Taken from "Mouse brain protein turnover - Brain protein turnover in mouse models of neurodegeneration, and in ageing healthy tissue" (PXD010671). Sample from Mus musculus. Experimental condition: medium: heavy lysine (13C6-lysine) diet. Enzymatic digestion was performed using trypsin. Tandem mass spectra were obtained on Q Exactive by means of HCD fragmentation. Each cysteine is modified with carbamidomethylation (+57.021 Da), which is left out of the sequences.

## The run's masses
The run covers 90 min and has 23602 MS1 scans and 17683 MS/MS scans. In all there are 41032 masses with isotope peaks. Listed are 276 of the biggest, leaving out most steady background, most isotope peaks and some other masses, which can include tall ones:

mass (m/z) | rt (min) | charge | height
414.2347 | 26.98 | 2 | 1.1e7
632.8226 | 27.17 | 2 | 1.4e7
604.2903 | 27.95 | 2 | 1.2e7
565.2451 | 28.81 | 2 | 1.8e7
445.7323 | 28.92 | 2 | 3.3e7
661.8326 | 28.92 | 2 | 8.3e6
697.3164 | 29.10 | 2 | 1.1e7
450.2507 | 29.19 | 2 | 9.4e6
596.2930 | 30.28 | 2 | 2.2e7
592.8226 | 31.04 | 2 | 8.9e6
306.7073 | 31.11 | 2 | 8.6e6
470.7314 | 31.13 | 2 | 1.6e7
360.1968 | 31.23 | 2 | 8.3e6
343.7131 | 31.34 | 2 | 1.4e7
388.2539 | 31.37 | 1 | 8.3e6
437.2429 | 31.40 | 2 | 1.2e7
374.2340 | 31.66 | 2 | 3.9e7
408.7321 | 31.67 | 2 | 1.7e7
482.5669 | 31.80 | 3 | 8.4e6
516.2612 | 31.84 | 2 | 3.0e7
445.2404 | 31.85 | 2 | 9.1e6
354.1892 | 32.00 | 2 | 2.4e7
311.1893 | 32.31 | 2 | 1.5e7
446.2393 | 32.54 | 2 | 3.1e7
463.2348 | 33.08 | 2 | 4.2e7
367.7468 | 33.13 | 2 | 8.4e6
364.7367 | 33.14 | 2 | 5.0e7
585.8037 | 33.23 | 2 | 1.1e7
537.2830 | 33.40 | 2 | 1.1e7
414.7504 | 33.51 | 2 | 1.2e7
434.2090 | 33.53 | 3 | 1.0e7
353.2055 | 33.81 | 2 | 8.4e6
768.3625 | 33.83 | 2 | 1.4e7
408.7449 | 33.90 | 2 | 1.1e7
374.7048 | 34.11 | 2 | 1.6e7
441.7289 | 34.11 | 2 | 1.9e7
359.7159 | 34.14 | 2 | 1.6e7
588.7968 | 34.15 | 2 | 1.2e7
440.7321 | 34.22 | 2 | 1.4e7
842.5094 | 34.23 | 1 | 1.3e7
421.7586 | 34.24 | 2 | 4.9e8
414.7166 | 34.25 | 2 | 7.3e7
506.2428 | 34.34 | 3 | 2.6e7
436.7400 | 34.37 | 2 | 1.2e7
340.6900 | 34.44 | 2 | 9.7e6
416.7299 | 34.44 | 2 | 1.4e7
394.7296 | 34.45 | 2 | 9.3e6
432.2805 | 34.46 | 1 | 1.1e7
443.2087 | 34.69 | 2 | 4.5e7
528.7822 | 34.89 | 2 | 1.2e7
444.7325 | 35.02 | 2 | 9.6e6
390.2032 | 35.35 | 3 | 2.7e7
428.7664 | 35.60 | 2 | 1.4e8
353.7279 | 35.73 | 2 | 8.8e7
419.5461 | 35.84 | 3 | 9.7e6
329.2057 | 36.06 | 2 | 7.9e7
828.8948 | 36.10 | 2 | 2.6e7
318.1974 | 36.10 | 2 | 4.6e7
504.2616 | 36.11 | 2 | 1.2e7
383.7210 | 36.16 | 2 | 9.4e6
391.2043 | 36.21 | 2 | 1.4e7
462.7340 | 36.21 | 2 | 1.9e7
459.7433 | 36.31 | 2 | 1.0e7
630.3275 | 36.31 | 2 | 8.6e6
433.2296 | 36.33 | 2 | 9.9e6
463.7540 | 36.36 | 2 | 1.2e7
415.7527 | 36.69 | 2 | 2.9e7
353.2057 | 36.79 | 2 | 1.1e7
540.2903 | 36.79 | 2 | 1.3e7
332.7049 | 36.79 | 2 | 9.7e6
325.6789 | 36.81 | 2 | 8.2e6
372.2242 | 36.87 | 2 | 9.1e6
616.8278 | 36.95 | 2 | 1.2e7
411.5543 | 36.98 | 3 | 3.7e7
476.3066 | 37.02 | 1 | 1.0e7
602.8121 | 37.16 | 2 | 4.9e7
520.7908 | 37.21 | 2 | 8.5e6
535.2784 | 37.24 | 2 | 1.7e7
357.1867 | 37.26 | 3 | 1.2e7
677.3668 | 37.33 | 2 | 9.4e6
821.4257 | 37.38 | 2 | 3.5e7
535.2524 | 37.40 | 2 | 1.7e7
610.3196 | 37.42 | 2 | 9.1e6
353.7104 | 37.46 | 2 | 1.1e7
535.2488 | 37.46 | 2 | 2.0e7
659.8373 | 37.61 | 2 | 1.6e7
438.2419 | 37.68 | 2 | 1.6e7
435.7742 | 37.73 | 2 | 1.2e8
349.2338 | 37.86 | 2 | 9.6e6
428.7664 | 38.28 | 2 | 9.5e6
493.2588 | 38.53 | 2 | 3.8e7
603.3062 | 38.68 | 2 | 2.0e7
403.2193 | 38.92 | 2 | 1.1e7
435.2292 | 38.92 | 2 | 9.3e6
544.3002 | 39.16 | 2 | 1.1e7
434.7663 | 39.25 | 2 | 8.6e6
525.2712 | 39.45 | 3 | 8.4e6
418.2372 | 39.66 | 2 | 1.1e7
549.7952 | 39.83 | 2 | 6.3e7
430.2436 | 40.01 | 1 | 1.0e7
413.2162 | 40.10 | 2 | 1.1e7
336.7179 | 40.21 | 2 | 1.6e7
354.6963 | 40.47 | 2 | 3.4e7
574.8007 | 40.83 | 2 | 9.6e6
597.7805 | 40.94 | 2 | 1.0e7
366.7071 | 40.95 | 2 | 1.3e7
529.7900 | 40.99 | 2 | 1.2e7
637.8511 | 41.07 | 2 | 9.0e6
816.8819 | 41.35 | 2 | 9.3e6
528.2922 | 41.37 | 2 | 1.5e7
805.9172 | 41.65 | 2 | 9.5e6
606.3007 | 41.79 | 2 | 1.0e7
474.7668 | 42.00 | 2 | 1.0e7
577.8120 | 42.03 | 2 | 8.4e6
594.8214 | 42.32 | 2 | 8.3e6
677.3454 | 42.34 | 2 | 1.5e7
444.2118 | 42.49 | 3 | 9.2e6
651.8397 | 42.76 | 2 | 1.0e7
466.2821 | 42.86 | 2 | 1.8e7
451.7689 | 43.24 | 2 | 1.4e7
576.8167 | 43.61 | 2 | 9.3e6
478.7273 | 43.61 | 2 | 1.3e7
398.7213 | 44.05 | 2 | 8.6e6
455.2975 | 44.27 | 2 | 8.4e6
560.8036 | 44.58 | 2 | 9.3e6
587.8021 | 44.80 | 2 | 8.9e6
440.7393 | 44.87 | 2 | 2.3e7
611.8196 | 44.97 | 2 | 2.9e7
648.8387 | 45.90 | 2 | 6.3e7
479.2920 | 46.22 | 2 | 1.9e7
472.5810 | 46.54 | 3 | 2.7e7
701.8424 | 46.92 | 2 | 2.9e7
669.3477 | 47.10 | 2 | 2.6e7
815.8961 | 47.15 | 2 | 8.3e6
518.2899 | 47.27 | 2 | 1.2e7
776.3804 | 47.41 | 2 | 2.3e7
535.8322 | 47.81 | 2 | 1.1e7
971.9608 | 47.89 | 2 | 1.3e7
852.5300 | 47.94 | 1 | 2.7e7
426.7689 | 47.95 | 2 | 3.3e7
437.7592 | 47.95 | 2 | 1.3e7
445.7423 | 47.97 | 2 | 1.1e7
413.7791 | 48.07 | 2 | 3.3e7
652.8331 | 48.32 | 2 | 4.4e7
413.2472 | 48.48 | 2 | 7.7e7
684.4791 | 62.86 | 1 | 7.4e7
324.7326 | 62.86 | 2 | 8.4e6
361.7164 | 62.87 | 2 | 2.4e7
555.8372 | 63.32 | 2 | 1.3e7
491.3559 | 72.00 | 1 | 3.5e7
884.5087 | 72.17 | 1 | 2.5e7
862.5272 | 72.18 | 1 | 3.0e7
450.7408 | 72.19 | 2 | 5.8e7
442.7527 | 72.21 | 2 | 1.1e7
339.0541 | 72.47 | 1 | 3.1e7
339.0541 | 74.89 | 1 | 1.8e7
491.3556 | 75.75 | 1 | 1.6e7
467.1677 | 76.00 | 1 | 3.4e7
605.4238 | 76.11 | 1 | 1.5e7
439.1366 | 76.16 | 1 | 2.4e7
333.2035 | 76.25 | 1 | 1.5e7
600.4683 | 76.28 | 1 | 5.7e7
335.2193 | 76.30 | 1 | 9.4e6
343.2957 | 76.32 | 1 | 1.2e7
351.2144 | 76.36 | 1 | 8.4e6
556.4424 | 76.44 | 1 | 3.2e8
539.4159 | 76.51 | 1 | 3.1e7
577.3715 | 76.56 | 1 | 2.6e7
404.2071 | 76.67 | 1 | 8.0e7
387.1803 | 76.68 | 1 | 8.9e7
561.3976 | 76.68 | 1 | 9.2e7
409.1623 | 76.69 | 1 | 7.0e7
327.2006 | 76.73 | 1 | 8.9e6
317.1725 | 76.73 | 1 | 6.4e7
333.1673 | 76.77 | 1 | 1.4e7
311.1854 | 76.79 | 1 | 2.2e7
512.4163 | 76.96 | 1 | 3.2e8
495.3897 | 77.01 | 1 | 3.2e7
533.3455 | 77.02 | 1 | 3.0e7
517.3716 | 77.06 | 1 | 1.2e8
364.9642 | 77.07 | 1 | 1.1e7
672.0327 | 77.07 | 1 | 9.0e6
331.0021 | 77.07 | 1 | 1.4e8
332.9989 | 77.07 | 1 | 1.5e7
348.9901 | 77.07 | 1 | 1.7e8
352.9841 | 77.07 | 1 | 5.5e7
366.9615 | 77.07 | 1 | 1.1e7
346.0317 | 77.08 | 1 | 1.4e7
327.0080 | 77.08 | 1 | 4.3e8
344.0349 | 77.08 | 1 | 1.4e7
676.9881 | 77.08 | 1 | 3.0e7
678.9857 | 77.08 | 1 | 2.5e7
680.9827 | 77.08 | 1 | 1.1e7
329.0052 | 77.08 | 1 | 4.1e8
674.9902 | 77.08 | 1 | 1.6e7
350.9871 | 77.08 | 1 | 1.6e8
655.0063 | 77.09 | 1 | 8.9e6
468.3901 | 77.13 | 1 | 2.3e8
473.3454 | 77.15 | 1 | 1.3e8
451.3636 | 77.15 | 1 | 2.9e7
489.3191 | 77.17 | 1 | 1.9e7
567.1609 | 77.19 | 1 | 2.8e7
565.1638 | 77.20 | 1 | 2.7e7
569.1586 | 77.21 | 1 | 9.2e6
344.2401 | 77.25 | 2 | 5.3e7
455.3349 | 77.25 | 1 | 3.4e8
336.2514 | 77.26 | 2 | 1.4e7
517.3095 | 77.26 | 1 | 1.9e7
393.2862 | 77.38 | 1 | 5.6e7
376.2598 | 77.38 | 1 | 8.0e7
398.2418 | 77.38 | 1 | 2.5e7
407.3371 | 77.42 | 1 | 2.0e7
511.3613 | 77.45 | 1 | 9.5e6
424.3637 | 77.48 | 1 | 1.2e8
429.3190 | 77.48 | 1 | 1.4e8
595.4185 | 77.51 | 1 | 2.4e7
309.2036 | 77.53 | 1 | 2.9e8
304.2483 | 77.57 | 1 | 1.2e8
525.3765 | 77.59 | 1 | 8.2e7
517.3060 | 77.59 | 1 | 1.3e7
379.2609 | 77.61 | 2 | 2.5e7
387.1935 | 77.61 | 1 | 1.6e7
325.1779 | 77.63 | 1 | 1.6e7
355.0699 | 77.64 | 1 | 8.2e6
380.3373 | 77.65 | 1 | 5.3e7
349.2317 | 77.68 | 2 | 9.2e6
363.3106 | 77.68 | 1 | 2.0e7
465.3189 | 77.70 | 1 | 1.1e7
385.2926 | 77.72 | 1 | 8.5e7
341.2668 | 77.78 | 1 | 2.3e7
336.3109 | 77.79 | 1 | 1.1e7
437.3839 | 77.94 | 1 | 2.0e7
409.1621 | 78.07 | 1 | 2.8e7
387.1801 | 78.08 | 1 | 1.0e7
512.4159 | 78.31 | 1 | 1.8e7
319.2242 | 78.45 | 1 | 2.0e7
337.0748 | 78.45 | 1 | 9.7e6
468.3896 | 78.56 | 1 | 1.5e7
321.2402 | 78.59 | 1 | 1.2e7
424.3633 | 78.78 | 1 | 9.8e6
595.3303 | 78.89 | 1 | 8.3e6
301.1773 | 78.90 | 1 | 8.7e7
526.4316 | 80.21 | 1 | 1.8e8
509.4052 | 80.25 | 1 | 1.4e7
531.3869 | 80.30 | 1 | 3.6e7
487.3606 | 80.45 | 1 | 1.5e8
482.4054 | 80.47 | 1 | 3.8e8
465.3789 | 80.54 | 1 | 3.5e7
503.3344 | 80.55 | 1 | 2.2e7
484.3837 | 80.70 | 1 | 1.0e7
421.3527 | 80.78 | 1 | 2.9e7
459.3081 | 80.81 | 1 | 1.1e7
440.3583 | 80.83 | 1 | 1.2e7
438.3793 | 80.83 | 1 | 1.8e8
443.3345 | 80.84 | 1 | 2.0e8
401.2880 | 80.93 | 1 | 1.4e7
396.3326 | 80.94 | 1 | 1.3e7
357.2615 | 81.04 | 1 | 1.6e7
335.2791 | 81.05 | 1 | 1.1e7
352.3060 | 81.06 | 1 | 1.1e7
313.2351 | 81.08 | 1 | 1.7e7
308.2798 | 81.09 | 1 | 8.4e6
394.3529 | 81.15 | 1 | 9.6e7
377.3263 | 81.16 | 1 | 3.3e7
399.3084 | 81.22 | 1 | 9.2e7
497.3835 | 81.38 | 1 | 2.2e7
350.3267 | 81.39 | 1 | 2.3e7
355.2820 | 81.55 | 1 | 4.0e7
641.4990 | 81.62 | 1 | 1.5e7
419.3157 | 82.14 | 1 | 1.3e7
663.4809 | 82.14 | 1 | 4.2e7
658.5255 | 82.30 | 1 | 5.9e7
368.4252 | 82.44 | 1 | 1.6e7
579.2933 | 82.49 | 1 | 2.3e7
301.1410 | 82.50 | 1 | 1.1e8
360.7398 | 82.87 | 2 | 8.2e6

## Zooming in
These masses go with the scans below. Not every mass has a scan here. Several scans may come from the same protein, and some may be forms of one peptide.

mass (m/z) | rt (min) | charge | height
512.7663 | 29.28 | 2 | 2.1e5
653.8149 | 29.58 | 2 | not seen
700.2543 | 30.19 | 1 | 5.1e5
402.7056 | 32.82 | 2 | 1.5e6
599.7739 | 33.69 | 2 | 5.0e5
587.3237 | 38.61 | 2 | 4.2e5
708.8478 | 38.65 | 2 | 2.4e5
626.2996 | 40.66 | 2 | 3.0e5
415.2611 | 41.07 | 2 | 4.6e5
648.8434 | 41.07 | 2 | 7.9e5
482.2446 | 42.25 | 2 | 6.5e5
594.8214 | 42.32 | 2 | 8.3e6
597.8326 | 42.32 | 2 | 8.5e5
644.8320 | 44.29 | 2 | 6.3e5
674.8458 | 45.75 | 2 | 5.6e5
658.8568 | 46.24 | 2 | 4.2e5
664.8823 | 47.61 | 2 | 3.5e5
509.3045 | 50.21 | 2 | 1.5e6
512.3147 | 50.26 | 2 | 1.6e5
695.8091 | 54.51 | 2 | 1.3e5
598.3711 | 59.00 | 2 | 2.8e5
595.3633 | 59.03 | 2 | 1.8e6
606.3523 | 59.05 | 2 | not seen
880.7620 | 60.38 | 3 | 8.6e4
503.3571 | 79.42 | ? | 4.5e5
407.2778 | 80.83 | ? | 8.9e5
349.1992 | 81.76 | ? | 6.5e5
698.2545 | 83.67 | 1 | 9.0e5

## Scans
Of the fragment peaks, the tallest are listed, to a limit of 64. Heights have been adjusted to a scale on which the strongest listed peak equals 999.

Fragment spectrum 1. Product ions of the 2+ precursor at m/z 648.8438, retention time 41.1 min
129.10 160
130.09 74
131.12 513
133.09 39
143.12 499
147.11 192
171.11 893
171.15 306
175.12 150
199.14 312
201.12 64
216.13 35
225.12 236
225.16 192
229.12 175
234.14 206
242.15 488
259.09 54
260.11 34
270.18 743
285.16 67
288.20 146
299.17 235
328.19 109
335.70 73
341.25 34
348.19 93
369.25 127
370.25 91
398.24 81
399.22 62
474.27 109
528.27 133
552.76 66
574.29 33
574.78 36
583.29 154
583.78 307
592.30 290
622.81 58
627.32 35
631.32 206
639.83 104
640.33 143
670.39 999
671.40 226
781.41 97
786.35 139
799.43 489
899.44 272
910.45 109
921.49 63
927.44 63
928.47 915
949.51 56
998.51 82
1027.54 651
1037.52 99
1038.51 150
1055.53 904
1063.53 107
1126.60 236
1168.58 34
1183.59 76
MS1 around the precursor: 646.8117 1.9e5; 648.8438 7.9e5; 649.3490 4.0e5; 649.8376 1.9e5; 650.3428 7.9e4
Match: LQGVLDSTLNSK with a sodium ion in place of a proton (+21.982 Da); the site is not settled
Reliability: 0.90
Labelled peaks: 129.10 y1-H2O; 130.09 y1-NH3; 147.11 y1; 216.13 y2-H2O; 225.12 b2-NH3; 234.14 y2; 242.15 b2; 270.18 int. GVL; 285.16 int. QGV; 299.17 b3; 348.19 y3; 398.24 b4; 528.27 y10²⁺; 583.29 y11-H2O²⁺; 583.78 y11-NH3²⁺; 592.30 y11²⁺; 639.83 prec-H2O²⁺; 640.33 prec-NH3²⁺; 786.35 y7; 899.44 y8; 998.51 y9; 1037.52 y10-H2O; 1055.53 y10; 1063.53 b10; 1183.59 y11

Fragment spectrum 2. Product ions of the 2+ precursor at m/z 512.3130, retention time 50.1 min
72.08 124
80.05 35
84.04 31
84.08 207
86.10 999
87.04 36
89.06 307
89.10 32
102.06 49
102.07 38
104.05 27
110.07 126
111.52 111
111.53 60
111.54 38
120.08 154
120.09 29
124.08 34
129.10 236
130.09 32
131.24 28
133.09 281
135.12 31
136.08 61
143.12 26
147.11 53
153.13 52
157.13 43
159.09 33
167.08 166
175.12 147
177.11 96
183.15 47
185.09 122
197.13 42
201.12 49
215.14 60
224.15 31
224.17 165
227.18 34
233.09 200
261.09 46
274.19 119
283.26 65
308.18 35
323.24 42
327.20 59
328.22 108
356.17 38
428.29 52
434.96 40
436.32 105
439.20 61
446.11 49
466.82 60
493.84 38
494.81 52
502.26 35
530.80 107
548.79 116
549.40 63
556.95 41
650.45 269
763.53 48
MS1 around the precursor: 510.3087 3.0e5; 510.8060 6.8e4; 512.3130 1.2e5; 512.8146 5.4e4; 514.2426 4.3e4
Match: EMITLLVAK[Label:13C(6)]
Reliability: 0.99
Labelled peaks: 72.08 immonium V; 84.04 immonium E-H2O; 86.10 immonium L/I; 102.06 a1; 104.05 immonium M; 135.12 y1-H2O; 153.13 y1; 224.17 y2; 233.09 a2; 261.09 b2; 323.24 y3; 328.22 int. ITL; 356.17 b3-H2O; 436.32 y4; 549.40 y5; 650.45 y6; 763.53 y7

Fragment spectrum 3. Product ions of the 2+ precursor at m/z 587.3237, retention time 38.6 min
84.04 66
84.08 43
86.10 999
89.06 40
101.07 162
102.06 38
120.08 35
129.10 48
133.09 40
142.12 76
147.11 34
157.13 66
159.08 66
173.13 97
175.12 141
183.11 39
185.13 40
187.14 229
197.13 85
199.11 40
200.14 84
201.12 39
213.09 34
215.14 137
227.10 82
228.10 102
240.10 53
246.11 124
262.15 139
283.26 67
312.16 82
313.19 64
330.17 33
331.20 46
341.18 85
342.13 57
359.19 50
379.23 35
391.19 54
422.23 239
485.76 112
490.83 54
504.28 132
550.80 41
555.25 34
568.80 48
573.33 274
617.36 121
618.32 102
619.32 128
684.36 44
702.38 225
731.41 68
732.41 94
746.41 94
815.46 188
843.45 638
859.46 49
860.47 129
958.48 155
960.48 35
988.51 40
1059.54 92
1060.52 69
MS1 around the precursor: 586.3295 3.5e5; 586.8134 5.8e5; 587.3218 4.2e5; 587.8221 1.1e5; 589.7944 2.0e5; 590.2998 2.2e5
Match: TGSLIEPTISR
Reliability: 0.99
Labelled peaks: 84.04 immonium E-H2O; 86.10 immonium L/I; 102.06 immonium E; 159.08 b2; 175.12 y1; 228.10 b3-H2O; 246.11 b3; 262.15 y2; 331.20 a4; 341.18 b4-H2O; 359.19 b4; 573.33 y5; 684.36 y6-H2O; 702.38 y6; 815.46 y7
Likely also present: LAQQLSENLR (2+, m/z 586.33): 185.13 b2; 313.19 b3; 618.32 y5; 731.41 y6; 859.46 y7

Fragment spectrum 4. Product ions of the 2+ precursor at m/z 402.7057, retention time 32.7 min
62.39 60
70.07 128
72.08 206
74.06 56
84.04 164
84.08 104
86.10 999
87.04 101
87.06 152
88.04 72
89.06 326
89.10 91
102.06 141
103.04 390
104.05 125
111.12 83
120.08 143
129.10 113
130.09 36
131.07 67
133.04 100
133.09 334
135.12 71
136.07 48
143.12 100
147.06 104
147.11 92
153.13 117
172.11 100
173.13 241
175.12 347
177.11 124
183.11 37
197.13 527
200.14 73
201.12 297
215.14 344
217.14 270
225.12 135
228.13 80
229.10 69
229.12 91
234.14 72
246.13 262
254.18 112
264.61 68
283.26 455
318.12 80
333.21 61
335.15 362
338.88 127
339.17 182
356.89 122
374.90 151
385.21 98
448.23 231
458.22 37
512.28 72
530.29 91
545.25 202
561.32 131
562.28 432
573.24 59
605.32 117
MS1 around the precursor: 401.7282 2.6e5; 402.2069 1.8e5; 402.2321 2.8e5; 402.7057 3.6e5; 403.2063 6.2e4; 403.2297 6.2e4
Match: ELNTAEK
Reliability: 0.95
Labelled peaks: 74.06 immonium T; 84.04 immonium E-H2O; 84.08 immonium K-NH3; 86.10 immonium L/I; 87.06 immonium N; 102.06 a1; 129.10 y1-H2O; 130.09 y1-NH3; 147.11 y1; 215.14 a2; 225.12 b2-H2O; 339.17 b3-H2O; 448.23 y4; 458.22 b4; 545.25 y5-NH3; 562.28 y5

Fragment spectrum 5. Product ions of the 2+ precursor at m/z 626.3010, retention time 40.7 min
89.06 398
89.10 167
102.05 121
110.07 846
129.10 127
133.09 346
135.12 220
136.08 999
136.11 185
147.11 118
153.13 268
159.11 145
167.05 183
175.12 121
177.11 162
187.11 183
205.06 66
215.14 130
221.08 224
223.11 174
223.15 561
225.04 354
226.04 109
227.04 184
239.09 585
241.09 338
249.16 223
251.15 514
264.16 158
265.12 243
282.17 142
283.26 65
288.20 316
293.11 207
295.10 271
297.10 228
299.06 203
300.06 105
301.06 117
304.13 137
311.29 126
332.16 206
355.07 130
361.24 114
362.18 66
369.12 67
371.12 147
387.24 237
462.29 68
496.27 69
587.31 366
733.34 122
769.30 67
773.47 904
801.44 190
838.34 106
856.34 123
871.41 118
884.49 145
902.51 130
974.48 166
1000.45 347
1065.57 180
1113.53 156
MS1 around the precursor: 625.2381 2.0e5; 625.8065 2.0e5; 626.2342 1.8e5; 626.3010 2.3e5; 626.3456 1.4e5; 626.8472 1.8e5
Match: M[Oxidation]GVM[Oxidation]TLPSDLR
Reliability: 0.90
Labelled peaks: 175.12 y1; 205.06 b2; 288.20 y2; 304.13 b3; 587.31 y5; 801.44 y7
Likely also present: VSYEPITTTLK (2+, m/z 626.35): 147.11 y1; 187.11 b2; 361.24 y3; 462.29 y4; 773.47 y7; 1065.57 y9

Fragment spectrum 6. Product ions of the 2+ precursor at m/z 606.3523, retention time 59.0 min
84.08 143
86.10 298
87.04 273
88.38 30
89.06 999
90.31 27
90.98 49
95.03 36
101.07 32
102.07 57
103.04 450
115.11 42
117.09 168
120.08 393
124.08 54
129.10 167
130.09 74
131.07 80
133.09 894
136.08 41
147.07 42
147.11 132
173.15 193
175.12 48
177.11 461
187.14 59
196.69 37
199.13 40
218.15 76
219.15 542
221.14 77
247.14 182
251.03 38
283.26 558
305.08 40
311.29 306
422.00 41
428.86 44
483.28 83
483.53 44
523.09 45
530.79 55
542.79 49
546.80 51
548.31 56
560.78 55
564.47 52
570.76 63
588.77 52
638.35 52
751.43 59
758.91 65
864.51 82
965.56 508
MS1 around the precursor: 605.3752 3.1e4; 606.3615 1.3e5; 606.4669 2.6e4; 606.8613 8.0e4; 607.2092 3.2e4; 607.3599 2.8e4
Match: FVTILEGVLAK + a sodium ion in place of a proton (+21.982 Da) (site open)
Reliability: 0.90
Labelled peaks: 84.08 immonium K-NH3; 86.10 immonium L/I; 120.08 immonium F; 129.10 y1-H2O; 130.09 y1-NH3; 147.11 y1; 218.15 y2; 219.15 a2; 247.14 b2; 483.28 y9²⁺; 638.35 y6; 751.43 y7; 864.51 y8; 965.56 y9

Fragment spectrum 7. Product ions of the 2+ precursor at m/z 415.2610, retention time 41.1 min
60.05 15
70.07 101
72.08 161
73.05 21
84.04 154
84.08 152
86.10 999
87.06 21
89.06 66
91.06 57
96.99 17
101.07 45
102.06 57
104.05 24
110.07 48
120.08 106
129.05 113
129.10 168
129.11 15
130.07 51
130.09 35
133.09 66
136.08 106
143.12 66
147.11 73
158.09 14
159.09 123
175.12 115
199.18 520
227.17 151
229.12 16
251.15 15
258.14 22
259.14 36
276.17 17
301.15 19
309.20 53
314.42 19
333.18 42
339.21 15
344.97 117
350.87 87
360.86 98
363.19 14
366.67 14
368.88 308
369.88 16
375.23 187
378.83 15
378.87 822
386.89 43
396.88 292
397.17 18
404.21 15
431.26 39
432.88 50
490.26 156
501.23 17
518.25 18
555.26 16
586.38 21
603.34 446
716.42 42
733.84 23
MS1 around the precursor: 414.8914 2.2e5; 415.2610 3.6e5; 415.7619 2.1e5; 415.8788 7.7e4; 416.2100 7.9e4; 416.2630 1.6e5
Match: LIIDVTR
Reliability: 0.99
Labelled peaks: 72.08 immonium V; 86.10 immonium L/I; 158.09 y1-NH3; 175.12 y1; 199.18 a2; 227.17 b2; 229.12 int. ID; 259.14 y2-NH3; 276.17 y2; 375.23 y3; 490.26 y4; 603.34 y5; 716.42 y6

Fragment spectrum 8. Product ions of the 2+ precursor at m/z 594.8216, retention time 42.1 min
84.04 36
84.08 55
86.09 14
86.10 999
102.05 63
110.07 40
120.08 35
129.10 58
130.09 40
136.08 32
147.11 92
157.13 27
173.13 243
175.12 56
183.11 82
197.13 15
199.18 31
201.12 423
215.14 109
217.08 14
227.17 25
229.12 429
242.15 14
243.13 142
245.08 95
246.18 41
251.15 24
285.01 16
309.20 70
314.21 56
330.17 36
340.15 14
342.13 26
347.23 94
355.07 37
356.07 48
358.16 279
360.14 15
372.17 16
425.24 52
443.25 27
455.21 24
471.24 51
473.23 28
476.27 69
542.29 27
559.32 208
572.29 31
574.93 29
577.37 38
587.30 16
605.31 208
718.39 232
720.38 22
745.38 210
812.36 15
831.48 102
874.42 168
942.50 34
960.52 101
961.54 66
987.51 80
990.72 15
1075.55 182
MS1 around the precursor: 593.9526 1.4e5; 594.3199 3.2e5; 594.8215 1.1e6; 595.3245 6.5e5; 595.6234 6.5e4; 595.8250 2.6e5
Match: IDELIEETVK
Reliability: 0.99
Labelled peaks: 84.04 immonium E-H2O; 84.08 immonium K-NH3; 86.10 immonium L/I; 102.05 immonium E; 129.10 y1-H2O; 130.09 y1-NH3; 147.11 y1; 199.18 int. LI-CO; 201.12 a2; 215.14 int. EL-CO; 217.08 int. DE-CO; 227.17 int. LI; 229.12 b2; 243.13 int. EL; 245.08 int. DE; 246.18 y2; 330.17 a3; 340.15 b3-H2O; 342.13 int. EET-H2O; 347.23 y3; 358.16 b3; 360.14 int. EET; 372.17 int. IEE; 443.25 a4; 471.24 b4; 473.23 int. IEET; 476.27 y4; 587.30 y5-H2O; 605.31 y5; 718.39 y6; 831.48 y7; 942.50 y8-H2O; 960.52 y8; 1075.55 y9

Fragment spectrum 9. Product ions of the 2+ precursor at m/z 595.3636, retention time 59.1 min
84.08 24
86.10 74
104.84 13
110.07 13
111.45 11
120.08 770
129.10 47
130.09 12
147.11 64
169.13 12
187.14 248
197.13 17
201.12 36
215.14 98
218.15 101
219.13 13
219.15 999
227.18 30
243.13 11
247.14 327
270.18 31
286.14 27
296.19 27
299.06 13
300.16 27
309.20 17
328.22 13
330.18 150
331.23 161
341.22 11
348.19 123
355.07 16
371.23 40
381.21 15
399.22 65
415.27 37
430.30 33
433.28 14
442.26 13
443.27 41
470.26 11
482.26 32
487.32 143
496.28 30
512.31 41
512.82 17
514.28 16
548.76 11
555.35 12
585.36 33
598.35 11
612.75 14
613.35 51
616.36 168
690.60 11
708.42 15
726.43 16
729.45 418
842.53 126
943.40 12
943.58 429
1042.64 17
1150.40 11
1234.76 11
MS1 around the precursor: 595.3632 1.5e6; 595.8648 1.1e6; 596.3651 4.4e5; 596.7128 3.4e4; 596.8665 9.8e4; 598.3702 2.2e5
Relative to scan 6, the neutral mass is about 21.98 Da lighter. Recurring here: scan 6's b2, y1 and y2. Moved by the same mass: scan 6's y6 to 616.36, y7 to 729.45, y8 to 842.53, y9 to 943.58.
Match: FVTILEGVLAK
Reliability: 0.99
Labelled peaks: 84.08 immonium K-NH3; 86.10 immonium L/I; 120.08 immonium F; 129.10 y1-H2O; 130.09 y1-NH3; 147.11 y1; 187.14 int. TI-CO; 197.13 int. TI-H2O; 201.12 y2-NH3; 215.14 int. TI; 218.15 y2; 219.15 a2; 227.18 int. IL; 243.13 int. LE; 247.14 b2; 270.18 int. GVL; 286.14 int. EGV; 300.16 int. LEG; 328.22 int. TIL; 330.18 b3-H2O; 331.23 y3; 341.22 int. GVLA; 348.19 b3; 399.22 int. LEGV; 430.30 y4; 443.27 b4-H2O; 487.32 y5; 512.82 y10-H2O²⁺; 598.35 y6-H2O; 616.36 y6; 729.45 y7; 842.53 y8; 943.58 y9; 1042.64 y10

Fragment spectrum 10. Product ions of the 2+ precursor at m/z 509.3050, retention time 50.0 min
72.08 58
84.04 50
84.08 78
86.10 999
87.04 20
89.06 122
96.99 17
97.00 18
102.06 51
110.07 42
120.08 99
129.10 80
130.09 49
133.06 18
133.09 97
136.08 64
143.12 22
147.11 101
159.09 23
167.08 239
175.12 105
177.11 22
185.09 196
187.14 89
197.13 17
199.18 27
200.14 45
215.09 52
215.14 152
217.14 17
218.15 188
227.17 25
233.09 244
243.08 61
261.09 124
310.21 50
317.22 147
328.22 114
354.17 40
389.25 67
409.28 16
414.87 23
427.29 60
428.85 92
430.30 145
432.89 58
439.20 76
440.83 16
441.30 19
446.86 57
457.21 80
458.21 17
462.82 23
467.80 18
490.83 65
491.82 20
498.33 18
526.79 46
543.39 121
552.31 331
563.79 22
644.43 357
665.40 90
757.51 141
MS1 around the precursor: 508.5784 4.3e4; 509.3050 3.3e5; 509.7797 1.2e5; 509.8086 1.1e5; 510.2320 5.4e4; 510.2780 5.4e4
Against scan 2, this peptide measures about 6.02 Da lighter. Recurring here: scan 2's b2. Moved by the same mass: scan 2's y1 to 147.11, y2 to 218.15, y3 to 317.22, y4 to 430.30, y5 to 543.39.
Match: EMITLLVAK
Reliability: 0.99
Labelled peaks: 72.08 immonium V; 84.04 immonium E-H2O; 84.08 immonium K-NH3; 86.10 immonium L/I; 102.06 a1; 129.10 y1-H2O; 130.09 y1-NH3; 147.11 y1; 187.14 int. IT-CO; 197.13 int. IT-H2O; 199.18 int. LL-CO; 200.14 y2-H2O; 215.14 int. IT; 218.15 y2; 227.17 int. LL; 233.09 a2; 243.08 b2-H2O; 261.09 b2; 310.21 int. ITL-H2O; 317.22 y3; 328.22 int. ITL; 427.29 int. TLLV; 430.30 y4; 441.30 int. ITLL; 457.21 b4-H2O; 543.39 y5; 644.43 y6; 757.51 y7

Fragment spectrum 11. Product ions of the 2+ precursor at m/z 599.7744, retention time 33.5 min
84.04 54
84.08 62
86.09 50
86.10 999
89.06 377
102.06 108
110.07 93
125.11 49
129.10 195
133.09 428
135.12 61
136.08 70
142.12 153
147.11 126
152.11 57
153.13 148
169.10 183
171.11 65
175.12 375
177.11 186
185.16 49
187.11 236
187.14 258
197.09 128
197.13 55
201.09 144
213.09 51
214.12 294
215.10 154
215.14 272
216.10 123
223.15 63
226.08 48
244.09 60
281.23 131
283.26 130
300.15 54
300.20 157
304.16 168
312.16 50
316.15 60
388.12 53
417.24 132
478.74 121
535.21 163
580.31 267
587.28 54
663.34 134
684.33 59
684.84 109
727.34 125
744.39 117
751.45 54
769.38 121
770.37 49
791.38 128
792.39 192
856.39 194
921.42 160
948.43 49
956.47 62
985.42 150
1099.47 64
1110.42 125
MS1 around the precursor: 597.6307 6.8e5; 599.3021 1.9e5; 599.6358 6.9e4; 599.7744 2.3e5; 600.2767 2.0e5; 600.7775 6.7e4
Match: VNEEM[Oxidation]YIER
Reliability: 0.99
Labelled peaks: 84.04 immonium E-H2O; 86.10 immonium L/I; 102.06 immonium E; 136.08 immonium Y; 175.12 y1; 197.09 b2-NH3; 214.12 b2; 304.16 y2; 417.24 y3; 580.31 y4; 663.34 y5-CH4SO; 727.34 y5; 792.39 y6-CH4SO; 856.39 y6; 985.42 y7; 1099.47 y8

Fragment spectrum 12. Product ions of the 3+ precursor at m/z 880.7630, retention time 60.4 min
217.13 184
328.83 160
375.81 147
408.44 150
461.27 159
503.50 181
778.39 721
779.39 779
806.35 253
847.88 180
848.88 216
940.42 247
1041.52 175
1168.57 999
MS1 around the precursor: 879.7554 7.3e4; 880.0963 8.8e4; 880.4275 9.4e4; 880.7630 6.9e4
Match: ESVLNSSVKTGN[Deamidated]ESGSNLSDSGSVKR with an M+1 precursor
Reliability: 0.10
Other possibilities: ESVLN[Deamidated]SSVKTGNESGSNLSDSGSVKR with an M+1 precursor (0.10); ESVLNSSVKTGNESGSN[Deamidated]LSDSGSVKR with an M+1 precursor (0.10); anything else (0.70)
Labelled peaks under the best match: nothing assigned

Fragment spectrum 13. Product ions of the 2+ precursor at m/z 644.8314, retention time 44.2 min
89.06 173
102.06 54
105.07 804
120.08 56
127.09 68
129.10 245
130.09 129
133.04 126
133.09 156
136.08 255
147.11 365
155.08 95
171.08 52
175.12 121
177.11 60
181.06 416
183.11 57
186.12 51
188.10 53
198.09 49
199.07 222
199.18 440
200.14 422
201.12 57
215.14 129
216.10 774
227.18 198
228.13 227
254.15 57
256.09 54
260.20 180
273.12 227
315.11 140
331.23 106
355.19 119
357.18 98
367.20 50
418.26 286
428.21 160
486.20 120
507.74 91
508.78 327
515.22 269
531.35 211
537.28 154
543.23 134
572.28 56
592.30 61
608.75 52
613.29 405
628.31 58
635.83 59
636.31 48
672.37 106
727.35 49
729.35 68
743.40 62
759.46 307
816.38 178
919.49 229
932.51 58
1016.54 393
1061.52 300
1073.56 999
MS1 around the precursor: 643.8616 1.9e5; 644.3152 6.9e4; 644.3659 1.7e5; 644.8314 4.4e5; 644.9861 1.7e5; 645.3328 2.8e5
Match: SQGPCLDISALK
Reliability: 0.99
Labelled peaks: 127.09 int. GP-CO; 129.10 y1-H2O; 130.09 y1-NH3; 133.04 immonium C(cam); 147.11 y1; 155.08 int. GP; 183.11 int. IS-H2O; 188.10 a2; 198.09 b2-H2O; 199.07 b2-NH3; 201.12 int. IS; 216.10 b2; 256.09 b3-NH3; 260.20 y2; 273.12 b3; 315.11 int. GPC; 331.23 y3; 418.26 y4; 486.20 int. PCLD; 508.78 y9²⁺; 531.35 y5; 537.28 y10²⁺; 592.30 y11-H2O²⁺; 635.83 prec-H2O²⁺; 636.31 prec-NH3²⁺; 759.46 y7; 919.49 y8; 1016.54 y9; 1073.56 y10

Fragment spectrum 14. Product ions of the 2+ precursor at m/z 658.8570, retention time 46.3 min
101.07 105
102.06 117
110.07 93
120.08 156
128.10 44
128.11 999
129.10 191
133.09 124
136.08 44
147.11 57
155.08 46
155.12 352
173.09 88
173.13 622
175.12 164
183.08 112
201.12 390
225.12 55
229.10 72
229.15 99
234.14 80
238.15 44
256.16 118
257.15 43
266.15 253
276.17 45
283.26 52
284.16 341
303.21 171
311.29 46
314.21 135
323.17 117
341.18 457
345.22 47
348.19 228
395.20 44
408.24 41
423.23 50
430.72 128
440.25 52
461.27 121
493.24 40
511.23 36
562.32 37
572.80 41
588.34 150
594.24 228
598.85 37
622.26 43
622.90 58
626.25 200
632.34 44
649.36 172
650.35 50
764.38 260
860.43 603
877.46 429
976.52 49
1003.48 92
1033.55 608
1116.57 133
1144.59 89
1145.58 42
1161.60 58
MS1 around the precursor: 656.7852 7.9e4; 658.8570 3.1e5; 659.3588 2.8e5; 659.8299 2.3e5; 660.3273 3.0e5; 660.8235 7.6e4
Compared with scan 1, the neutral mass is about 20.03 Da heavier. The peaks in common include that scan's y1, y2 and y3.
Match: [Acetyl]-LQGVLDSTLNSK
Reliability: 0.85
Other possibilities: anything else (0.15)
Labelled peaks: 101.07 immonium Q; 128.11 a1; 129.10 y1-H2O; 147.11 y1; 234.14 y2; 256.16 a2; 266.15 b2-H2O; 284.16 b2; 323.17 b3-H2O; 341.18 b3; 348.19 y3; 423.23 b4-NH3; 430.72 y8-NH3²⁺; 440.25 b4; 461.27 y4; 562.32 y5; 572.80 y11-NH3²⁺; 764.38 y7; 860.43 y8-NH3; 877.46 y8; 1033.55 y10; 1144.59 y11-NH3; 1161.60 y11

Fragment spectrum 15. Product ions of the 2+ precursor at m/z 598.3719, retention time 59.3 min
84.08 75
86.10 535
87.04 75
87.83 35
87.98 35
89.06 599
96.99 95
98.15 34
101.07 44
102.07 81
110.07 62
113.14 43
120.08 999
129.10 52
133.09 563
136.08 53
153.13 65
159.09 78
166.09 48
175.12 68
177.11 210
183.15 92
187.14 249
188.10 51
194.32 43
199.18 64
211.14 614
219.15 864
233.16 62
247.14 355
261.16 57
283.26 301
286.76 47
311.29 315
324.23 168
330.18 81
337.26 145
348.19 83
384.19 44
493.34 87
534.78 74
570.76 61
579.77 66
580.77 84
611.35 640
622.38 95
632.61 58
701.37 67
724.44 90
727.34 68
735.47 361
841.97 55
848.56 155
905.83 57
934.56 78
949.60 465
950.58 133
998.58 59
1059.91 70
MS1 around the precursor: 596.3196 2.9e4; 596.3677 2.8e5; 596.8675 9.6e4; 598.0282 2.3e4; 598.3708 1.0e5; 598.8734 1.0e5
Compared with scan 9, the neutral mass is about 6.02 Da heavier. The peaks in common include scan 9's b2 and b3. Shifted by that mass: scan 9's y1 to 153.13, y3 to 337.26, y5 to 493.34, y6 to 622.38, y7 to 735.47.
Match: FVTILEGVLAK[Label:13C(6)]
Reliability: 0.99
Labelled peaks: 86.10 immonium L/I; 120.08 immonium F; 153.13 y1; 219.15 a2; 247.14 b2; 330.18 b3-H2O; 337.26 y3; 348.19 b3; 493.34 y5; 622.38 y6; 735.47 y7; 848.56 y8; 949.60 y9

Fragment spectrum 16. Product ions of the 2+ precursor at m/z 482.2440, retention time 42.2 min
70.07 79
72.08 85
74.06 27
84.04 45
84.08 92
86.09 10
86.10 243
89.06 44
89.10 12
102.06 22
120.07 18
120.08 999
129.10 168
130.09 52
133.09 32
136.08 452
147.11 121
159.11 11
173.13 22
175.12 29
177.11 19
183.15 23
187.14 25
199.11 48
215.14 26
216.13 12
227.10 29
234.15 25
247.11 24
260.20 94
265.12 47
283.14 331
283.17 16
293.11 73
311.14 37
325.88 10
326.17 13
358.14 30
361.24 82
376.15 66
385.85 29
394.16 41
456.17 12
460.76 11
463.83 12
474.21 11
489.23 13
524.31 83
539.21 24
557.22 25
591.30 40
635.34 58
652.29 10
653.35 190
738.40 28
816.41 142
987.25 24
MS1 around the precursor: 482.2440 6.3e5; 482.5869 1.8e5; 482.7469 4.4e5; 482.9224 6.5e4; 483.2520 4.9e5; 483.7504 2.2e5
Match: FYEYTLK
Reliability: 0.99
Labelled peaks: 74.06 immonium T; 84.04 immonium E-H2O; 84.08 immonium K-NH3; 86.10 immonium L/I; 102.06 immonium E; 120.08 immonium F; 129.10 y1-H2O; 130.09 y1-NH3; 136.08 immonium Y; 147.11 y1; 187.14 int. TL-CO; 215.14 int. TL; 247.11 int. YT-H2O; 260.20 y2; 265.12 int. YT; 283.14 a2; 293.11 int. YE; 311.14 b2; 361.24 y3; 376.15 int. EYT-H2O; 394.16 int. EYT; 456.17 int. YEY; 524.31 y4; 557.22 int. YEYT; 635.34 y5-H2O; 653.35 y5; 816.41 y6

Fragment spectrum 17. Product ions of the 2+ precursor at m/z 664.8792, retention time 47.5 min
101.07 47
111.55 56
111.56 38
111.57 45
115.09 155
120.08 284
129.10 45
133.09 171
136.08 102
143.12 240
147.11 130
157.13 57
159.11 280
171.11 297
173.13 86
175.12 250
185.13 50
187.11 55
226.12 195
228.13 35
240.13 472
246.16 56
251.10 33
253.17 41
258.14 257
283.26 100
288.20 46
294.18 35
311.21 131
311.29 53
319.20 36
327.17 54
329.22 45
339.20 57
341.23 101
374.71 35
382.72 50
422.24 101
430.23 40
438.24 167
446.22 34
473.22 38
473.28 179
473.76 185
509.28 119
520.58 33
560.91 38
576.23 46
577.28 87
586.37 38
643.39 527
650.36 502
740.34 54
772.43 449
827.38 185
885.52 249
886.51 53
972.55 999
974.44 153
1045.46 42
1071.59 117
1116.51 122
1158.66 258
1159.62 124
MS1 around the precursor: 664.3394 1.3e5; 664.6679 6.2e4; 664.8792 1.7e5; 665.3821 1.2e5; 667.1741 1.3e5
Match: VASVSLEGLNLAR
Reliability: 0.99
Labelled peaks: 143.12 a2; 157.13 int. LA-CO; 159.11 int. SV-CO; 171.11 b2; 175.12 y1; 185.13 int. LA; 187.11 int. SV; 228.13 int. LN; 240.13 b3-H2O; 246.16 y2; 258.14 b3; 339.20 b4-H2O; 341.23 y3-H2O; 473.28 y4; 586.37 y5; 643.39 y6; 772.43 y7; 885.52 y8; 972.55 y9; 1158.66 y11

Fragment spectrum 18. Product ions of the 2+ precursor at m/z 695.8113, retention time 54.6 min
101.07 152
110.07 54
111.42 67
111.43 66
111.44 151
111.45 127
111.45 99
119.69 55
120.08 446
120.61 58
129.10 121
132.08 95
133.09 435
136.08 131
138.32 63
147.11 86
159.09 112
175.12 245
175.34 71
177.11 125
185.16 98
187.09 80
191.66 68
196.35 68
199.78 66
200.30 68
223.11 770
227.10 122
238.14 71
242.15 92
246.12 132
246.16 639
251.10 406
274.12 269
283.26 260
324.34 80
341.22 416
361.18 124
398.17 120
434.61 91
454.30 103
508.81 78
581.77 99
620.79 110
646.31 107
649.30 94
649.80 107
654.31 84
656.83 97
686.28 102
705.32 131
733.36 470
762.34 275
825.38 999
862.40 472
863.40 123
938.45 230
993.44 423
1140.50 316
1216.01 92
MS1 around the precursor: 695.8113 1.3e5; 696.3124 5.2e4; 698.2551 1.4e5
Match: SYFMECLVDAR
Reliability: 0.99
Labelled peaks: 120.08 immonium F; 136.08 immonium Y; 175.12 y1; 223.11 a2; 246.12 int. CL-CO; 246.16 y2; 251.10 b2; 274.12 int. CL; 361.18 y3; 398.17 b3; 733.36 y6; 862.40 y7; 993.44 y8; 1140.50 y9

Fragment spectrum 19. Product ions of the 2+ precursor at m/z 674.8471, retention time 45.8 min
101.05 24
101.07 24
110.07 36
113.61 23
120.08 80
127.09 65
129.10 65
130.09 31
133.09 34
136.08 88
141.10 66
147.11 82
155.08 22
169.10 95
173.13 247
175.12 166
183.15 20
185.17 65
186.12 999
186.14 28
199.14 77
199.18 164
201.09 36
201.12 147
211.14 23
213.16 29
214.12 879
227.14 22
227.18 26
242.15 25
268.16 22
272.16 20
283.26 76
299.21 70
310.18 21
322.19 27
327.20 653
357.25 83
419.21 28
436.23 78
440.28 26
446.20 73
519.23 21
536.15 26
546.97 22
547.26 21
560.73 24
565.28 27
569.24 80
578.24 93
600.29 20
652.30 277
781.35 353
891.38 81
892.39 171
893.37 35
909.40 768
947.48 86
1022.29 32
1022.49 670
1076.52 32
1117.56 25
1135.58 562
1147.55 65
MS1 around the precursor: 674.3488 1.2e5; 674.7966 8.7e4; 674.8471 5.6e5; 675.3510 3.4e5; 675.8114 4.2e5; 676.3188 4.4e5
Match: NVLIQESENFR
Reliability: 0.99
Labelled peaks: 101.07 immonium Q; 120.08 immonium F; 175.12 y1; 185.17 int. VL-CO; 186.12 a2; 199.18 int. LI-CO; 213.16 int. VL; 214.12 b2; 227.18 int. LI; 242.15 int. IQ; 299.21 a3; 310.18 b3-NH3; 322.19 y2; 327.20 b3; 419.21 y3-NH3; 436.23 y3; 440.28 b4; 446.20 y7-H2O²⁺; 547.26 y4-H2O; 652.30 y5; 781.35 y6; 909.40 y7; 1022.49 y8; 1117.56 y9-H2O; 1135.58 y9

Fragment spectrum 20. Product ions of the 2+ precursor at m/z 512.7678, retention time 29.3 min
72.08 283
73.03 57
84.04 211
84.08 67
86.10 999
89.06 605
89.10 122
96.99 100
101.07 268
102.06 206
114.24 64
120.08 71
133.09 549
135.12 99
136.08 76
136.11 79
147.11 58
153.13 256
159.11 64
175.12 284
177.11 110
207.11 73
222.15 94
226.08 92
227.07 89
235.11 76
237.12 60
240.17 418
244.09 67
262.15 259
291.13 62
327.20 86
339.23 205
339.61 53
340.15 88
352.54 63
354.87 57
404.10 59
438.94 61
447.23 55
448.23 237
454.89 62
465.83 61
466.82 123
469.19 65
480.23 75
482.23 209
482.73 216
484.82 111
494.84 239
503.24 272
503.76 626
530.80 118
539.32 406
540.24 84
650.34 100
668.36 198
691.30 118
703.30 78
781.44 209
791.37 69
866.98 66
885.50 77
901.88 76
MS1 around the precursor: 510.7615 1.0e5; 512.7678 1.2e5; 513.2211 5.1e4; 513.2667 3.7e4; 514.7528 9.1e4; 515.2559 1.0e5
Match: QDLEAEVSK[Label:13C(6)]
Reliability: 0.99
Labelled peaks: 72.08 immonium V; 84.04 immonium E-H2O; 86.10 immonium L/I; 101.07 a1; 102.06 immonium E; 135.12 y1-H2O; 136.11 y1-NH3; 153.13 y1; 222.15 y2-H2O; 226.08 b2-H2O; 227.07 b2-NH3; 240.17 y2; 244.09 b2; 339.23 y3; 340.15 b3-NH3; 469.19 b4-NH3; 503.76 prec-H2O²⁺; 539.32 y5; 650.34 y6-H2O; 668.36 y6; 781.44 y7

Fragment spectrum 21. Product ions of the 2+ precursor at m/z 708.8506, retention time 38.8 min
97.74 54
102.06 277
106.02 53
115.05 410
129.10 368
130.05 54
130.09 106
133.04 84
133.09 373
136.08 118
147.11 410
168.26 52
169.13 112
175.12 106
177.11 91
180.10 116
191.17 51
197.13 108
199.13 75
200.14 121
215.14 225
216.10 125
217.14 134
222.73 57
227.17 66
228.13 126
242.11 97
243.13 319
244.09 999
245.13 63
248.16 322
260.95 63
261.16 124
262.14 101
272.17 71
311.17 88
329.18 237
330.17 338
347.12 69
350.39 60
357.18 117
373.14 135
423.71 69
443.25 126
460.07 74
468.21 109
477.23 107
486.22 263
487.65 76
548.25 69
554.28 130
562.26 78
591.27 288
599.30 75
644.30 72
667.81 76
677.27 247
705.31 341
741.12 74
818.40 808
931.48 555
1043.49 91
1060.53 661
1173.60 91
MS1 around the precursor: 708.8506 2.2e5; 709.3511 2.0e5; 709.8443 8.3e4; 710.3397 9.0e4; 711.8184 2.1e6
Match: GGEIEILNNTDNK
Reliability: 0.99
Labelled peaks: 102.06 immonium E; 115.05 b2; 129.10 y1-H2O; 130.09 y1-NH3; 147.11 y1; 200.14 int. LN-CO; 215.14 int. EI-CO; 216.10 a3; 227.17 int. IL; 228.13 int. LN; 243.13 int. EI; 244.09 b3; 261.16 y2; 329.18 a4; 357.18 b4; 468.21 b5-H2O; 477.23 y4; 486.22 b5; 591.27 y5; 599.30 b6; 705.31 y6; 818.40 y7; 931.48 y8; 1043.49 y9-NH3; 1060.53 y9; 1173.60 y10

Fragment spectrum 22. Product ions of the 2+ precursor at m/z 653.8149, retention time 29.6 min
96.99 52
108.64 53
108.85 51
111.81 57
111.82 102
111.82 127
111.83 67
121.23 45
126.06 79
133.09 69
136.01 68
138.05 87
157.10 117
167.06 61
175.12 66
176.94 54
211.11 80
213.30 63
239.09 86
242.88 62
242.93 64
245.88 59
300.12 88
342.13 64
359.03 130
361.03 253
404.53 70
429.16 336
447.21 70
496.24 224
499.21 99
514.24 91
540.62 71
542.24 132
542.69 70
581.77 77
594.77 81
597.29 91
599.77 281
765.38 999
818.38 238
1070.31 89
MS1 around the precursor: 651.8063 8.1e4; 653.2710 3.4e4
Match: SPDELPATGGDGGK[Label:13C(6)]
Reliability: 0.80
Other possibilities: anything else (0.20)
Labelled peaks: 157.10 a2; 300.12 b3; 342.13 int. PDE; 429.16 b4; 496.24 y6; 499.21 int. PATGGD; 542.24 b5; 597.29 y7; 765.38 y9

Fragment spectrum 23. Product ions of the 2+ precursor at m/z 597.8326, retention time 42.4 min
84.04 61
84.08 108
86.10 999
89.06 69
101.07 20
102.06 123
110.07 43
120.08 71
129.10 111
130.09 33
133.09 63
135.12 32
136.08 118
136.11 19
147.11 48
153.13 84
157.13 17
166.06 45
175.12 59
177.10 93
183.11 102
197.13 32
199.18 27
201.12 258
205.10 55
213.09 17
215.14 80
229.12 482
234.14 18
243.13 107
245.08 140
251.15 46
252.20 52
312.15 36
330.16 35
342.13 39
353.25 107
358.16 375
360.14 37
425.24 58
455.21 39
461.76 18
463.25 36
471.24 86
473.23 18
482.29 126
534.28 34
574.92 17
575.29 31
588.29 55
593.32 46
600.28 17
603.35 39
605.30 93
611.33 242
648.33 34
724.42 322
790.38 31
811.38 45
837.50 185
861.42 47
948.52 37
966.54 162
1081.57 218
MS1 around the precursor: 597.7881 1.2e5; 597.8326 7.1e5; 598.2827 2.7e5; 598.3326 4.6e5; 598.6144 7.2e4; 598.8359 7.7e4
Relative to scan 8, this peptide measures about 6.02 Da heavier. The peaks in common include scan 8's b2, b3 and b4. Moved by the same mass: that scan's y1 to 153.13, y2 to 252.20, y3 to 353.25, y4 to 482.29, y5 to 611.33.
Match: IDELIEETVK[Label:13C(6)]
Reliability: 0.99
Labelled peaks: 84.04 immonium E-H2O; 86.10 immonium L/I; 102.06 immonium E; 135.12 y1-H2O; 136.11 y1-NH3; 153.13 y1; 201.12 a2; 215.14 int. EL-CO; 229.12 b2; 243.13 int. EL; 245.08 int. DE; 252.20 y2; 330.16 a3; 342.13 int. EET-H2O; 353.25 y3; 358.16 b3; 360.14 int. EET; 471.24 b4; 473.23 int. IEET; 482.29 y4; 593.32 y5-H2O; 611.33 y5; 724.42 y6; 837.50 y7; 948.52 y8-H2O; 966.54 y8; 1081.57 y9

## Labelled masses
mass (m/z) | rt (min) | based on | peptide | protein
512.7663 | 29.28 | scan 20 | QDLEAEVSK[Label:13C(6)] | Diaph1
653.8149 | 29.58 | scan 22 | SPDELPATGGDGGK[Label:13C(6)] (uncertain) | Diaph1, if the peptide is right
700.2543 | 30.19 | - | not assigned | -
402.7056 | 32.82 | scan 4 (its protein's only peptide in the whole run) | ELNTAEK | Sox18 (rests on one peptide)
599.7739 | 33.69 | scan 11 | VNEEM[Oxidation]YIER | Cadps
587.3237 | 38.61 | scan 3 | TGSLIEPTISR | Ppfia2
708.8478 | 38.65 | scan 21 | GGEIEILNNTDNK | Iqgap2
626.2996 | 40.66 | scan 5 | M[Oxidation]GVM[Oxidation]TLPSDLR | Ppfia2
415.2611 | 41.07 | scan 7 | LIIDVTR | Iqgap2
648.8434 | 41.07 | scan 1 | LQGVLDSTLNSK plus a sodium ion in place of a proton (+21.982 Da), site not determined | Cadps
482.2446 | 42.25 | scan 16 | FYEYTLK | Slc9a6
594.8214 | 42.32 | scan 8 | IDELIEETVK | Cadps
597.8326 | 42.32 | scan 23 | IDELIEETVK[Label:13C(6)] | Cadps
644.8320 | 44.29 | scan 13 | SQGPCLDISALK | Fmnl1
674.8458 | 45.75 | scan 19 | NVLIQESENFR | Ppfia2
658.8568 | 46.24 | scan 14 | [Acetyl]-LQGVLDSTLNSK | Cadps
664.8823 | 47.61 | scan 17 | VASVSLEGLNLAR | Ppfia2
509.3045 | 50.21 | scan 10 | EMITLLVAK | Cadps
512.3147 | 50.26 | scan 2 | EMITLLVAK[Label:13C(6)] | Cadps
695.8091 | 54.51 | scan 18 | SYFMECLVDAR | Ppfia2
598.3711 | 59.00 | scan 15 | FVTILEGVLAK[Label:13C(6)] | Cadps
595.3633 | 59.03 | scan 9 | FVTILEGVLAK | Cadps
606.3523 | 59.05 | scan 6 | FVTILEGVLAK, carrying a sodium ion in place of a proton (+21.982 Da) at an undetermined site | Cadps
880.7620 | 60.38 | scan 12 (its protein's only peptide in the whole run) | ESVLNSSVKTGN[Deamidated]ESGSNLSDSGSVKR with an M+1 precursor (only a guess) | Clip2, if the peptide is right (rests on one peptide)
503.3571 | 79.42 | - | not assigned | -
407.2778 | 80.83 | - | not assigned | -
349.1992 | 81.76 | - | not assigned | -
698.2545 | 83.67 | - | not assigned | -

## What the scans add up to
- Scans 1, 2, 6, 8, 9, 10, 11, 14, 15 and 23: 5 peptides of Calcium-dependent secretion activator 1 (Cadps, Q80TJ1). These scans cover residues 1168-1197, 1250-1258 and 1304-1315 of its 1355 residues.
- Scans 3, 5, 17, 18 and 19: 5 peptides of Liprin-alpha-2 (Ppfia2, Q8BSS9). These scans cover residues 495-505, 536-546, 685-697, 739-749 and 1039-1049 of its 1257 residues.
- Scans 7 and 21: 2 peptides of Ras GTPase-activating-like protein IQGAP2 (Iqgap2, Q3UQ44). These scans cover residues 857-869 and 1306-1312 of its 1575 residues.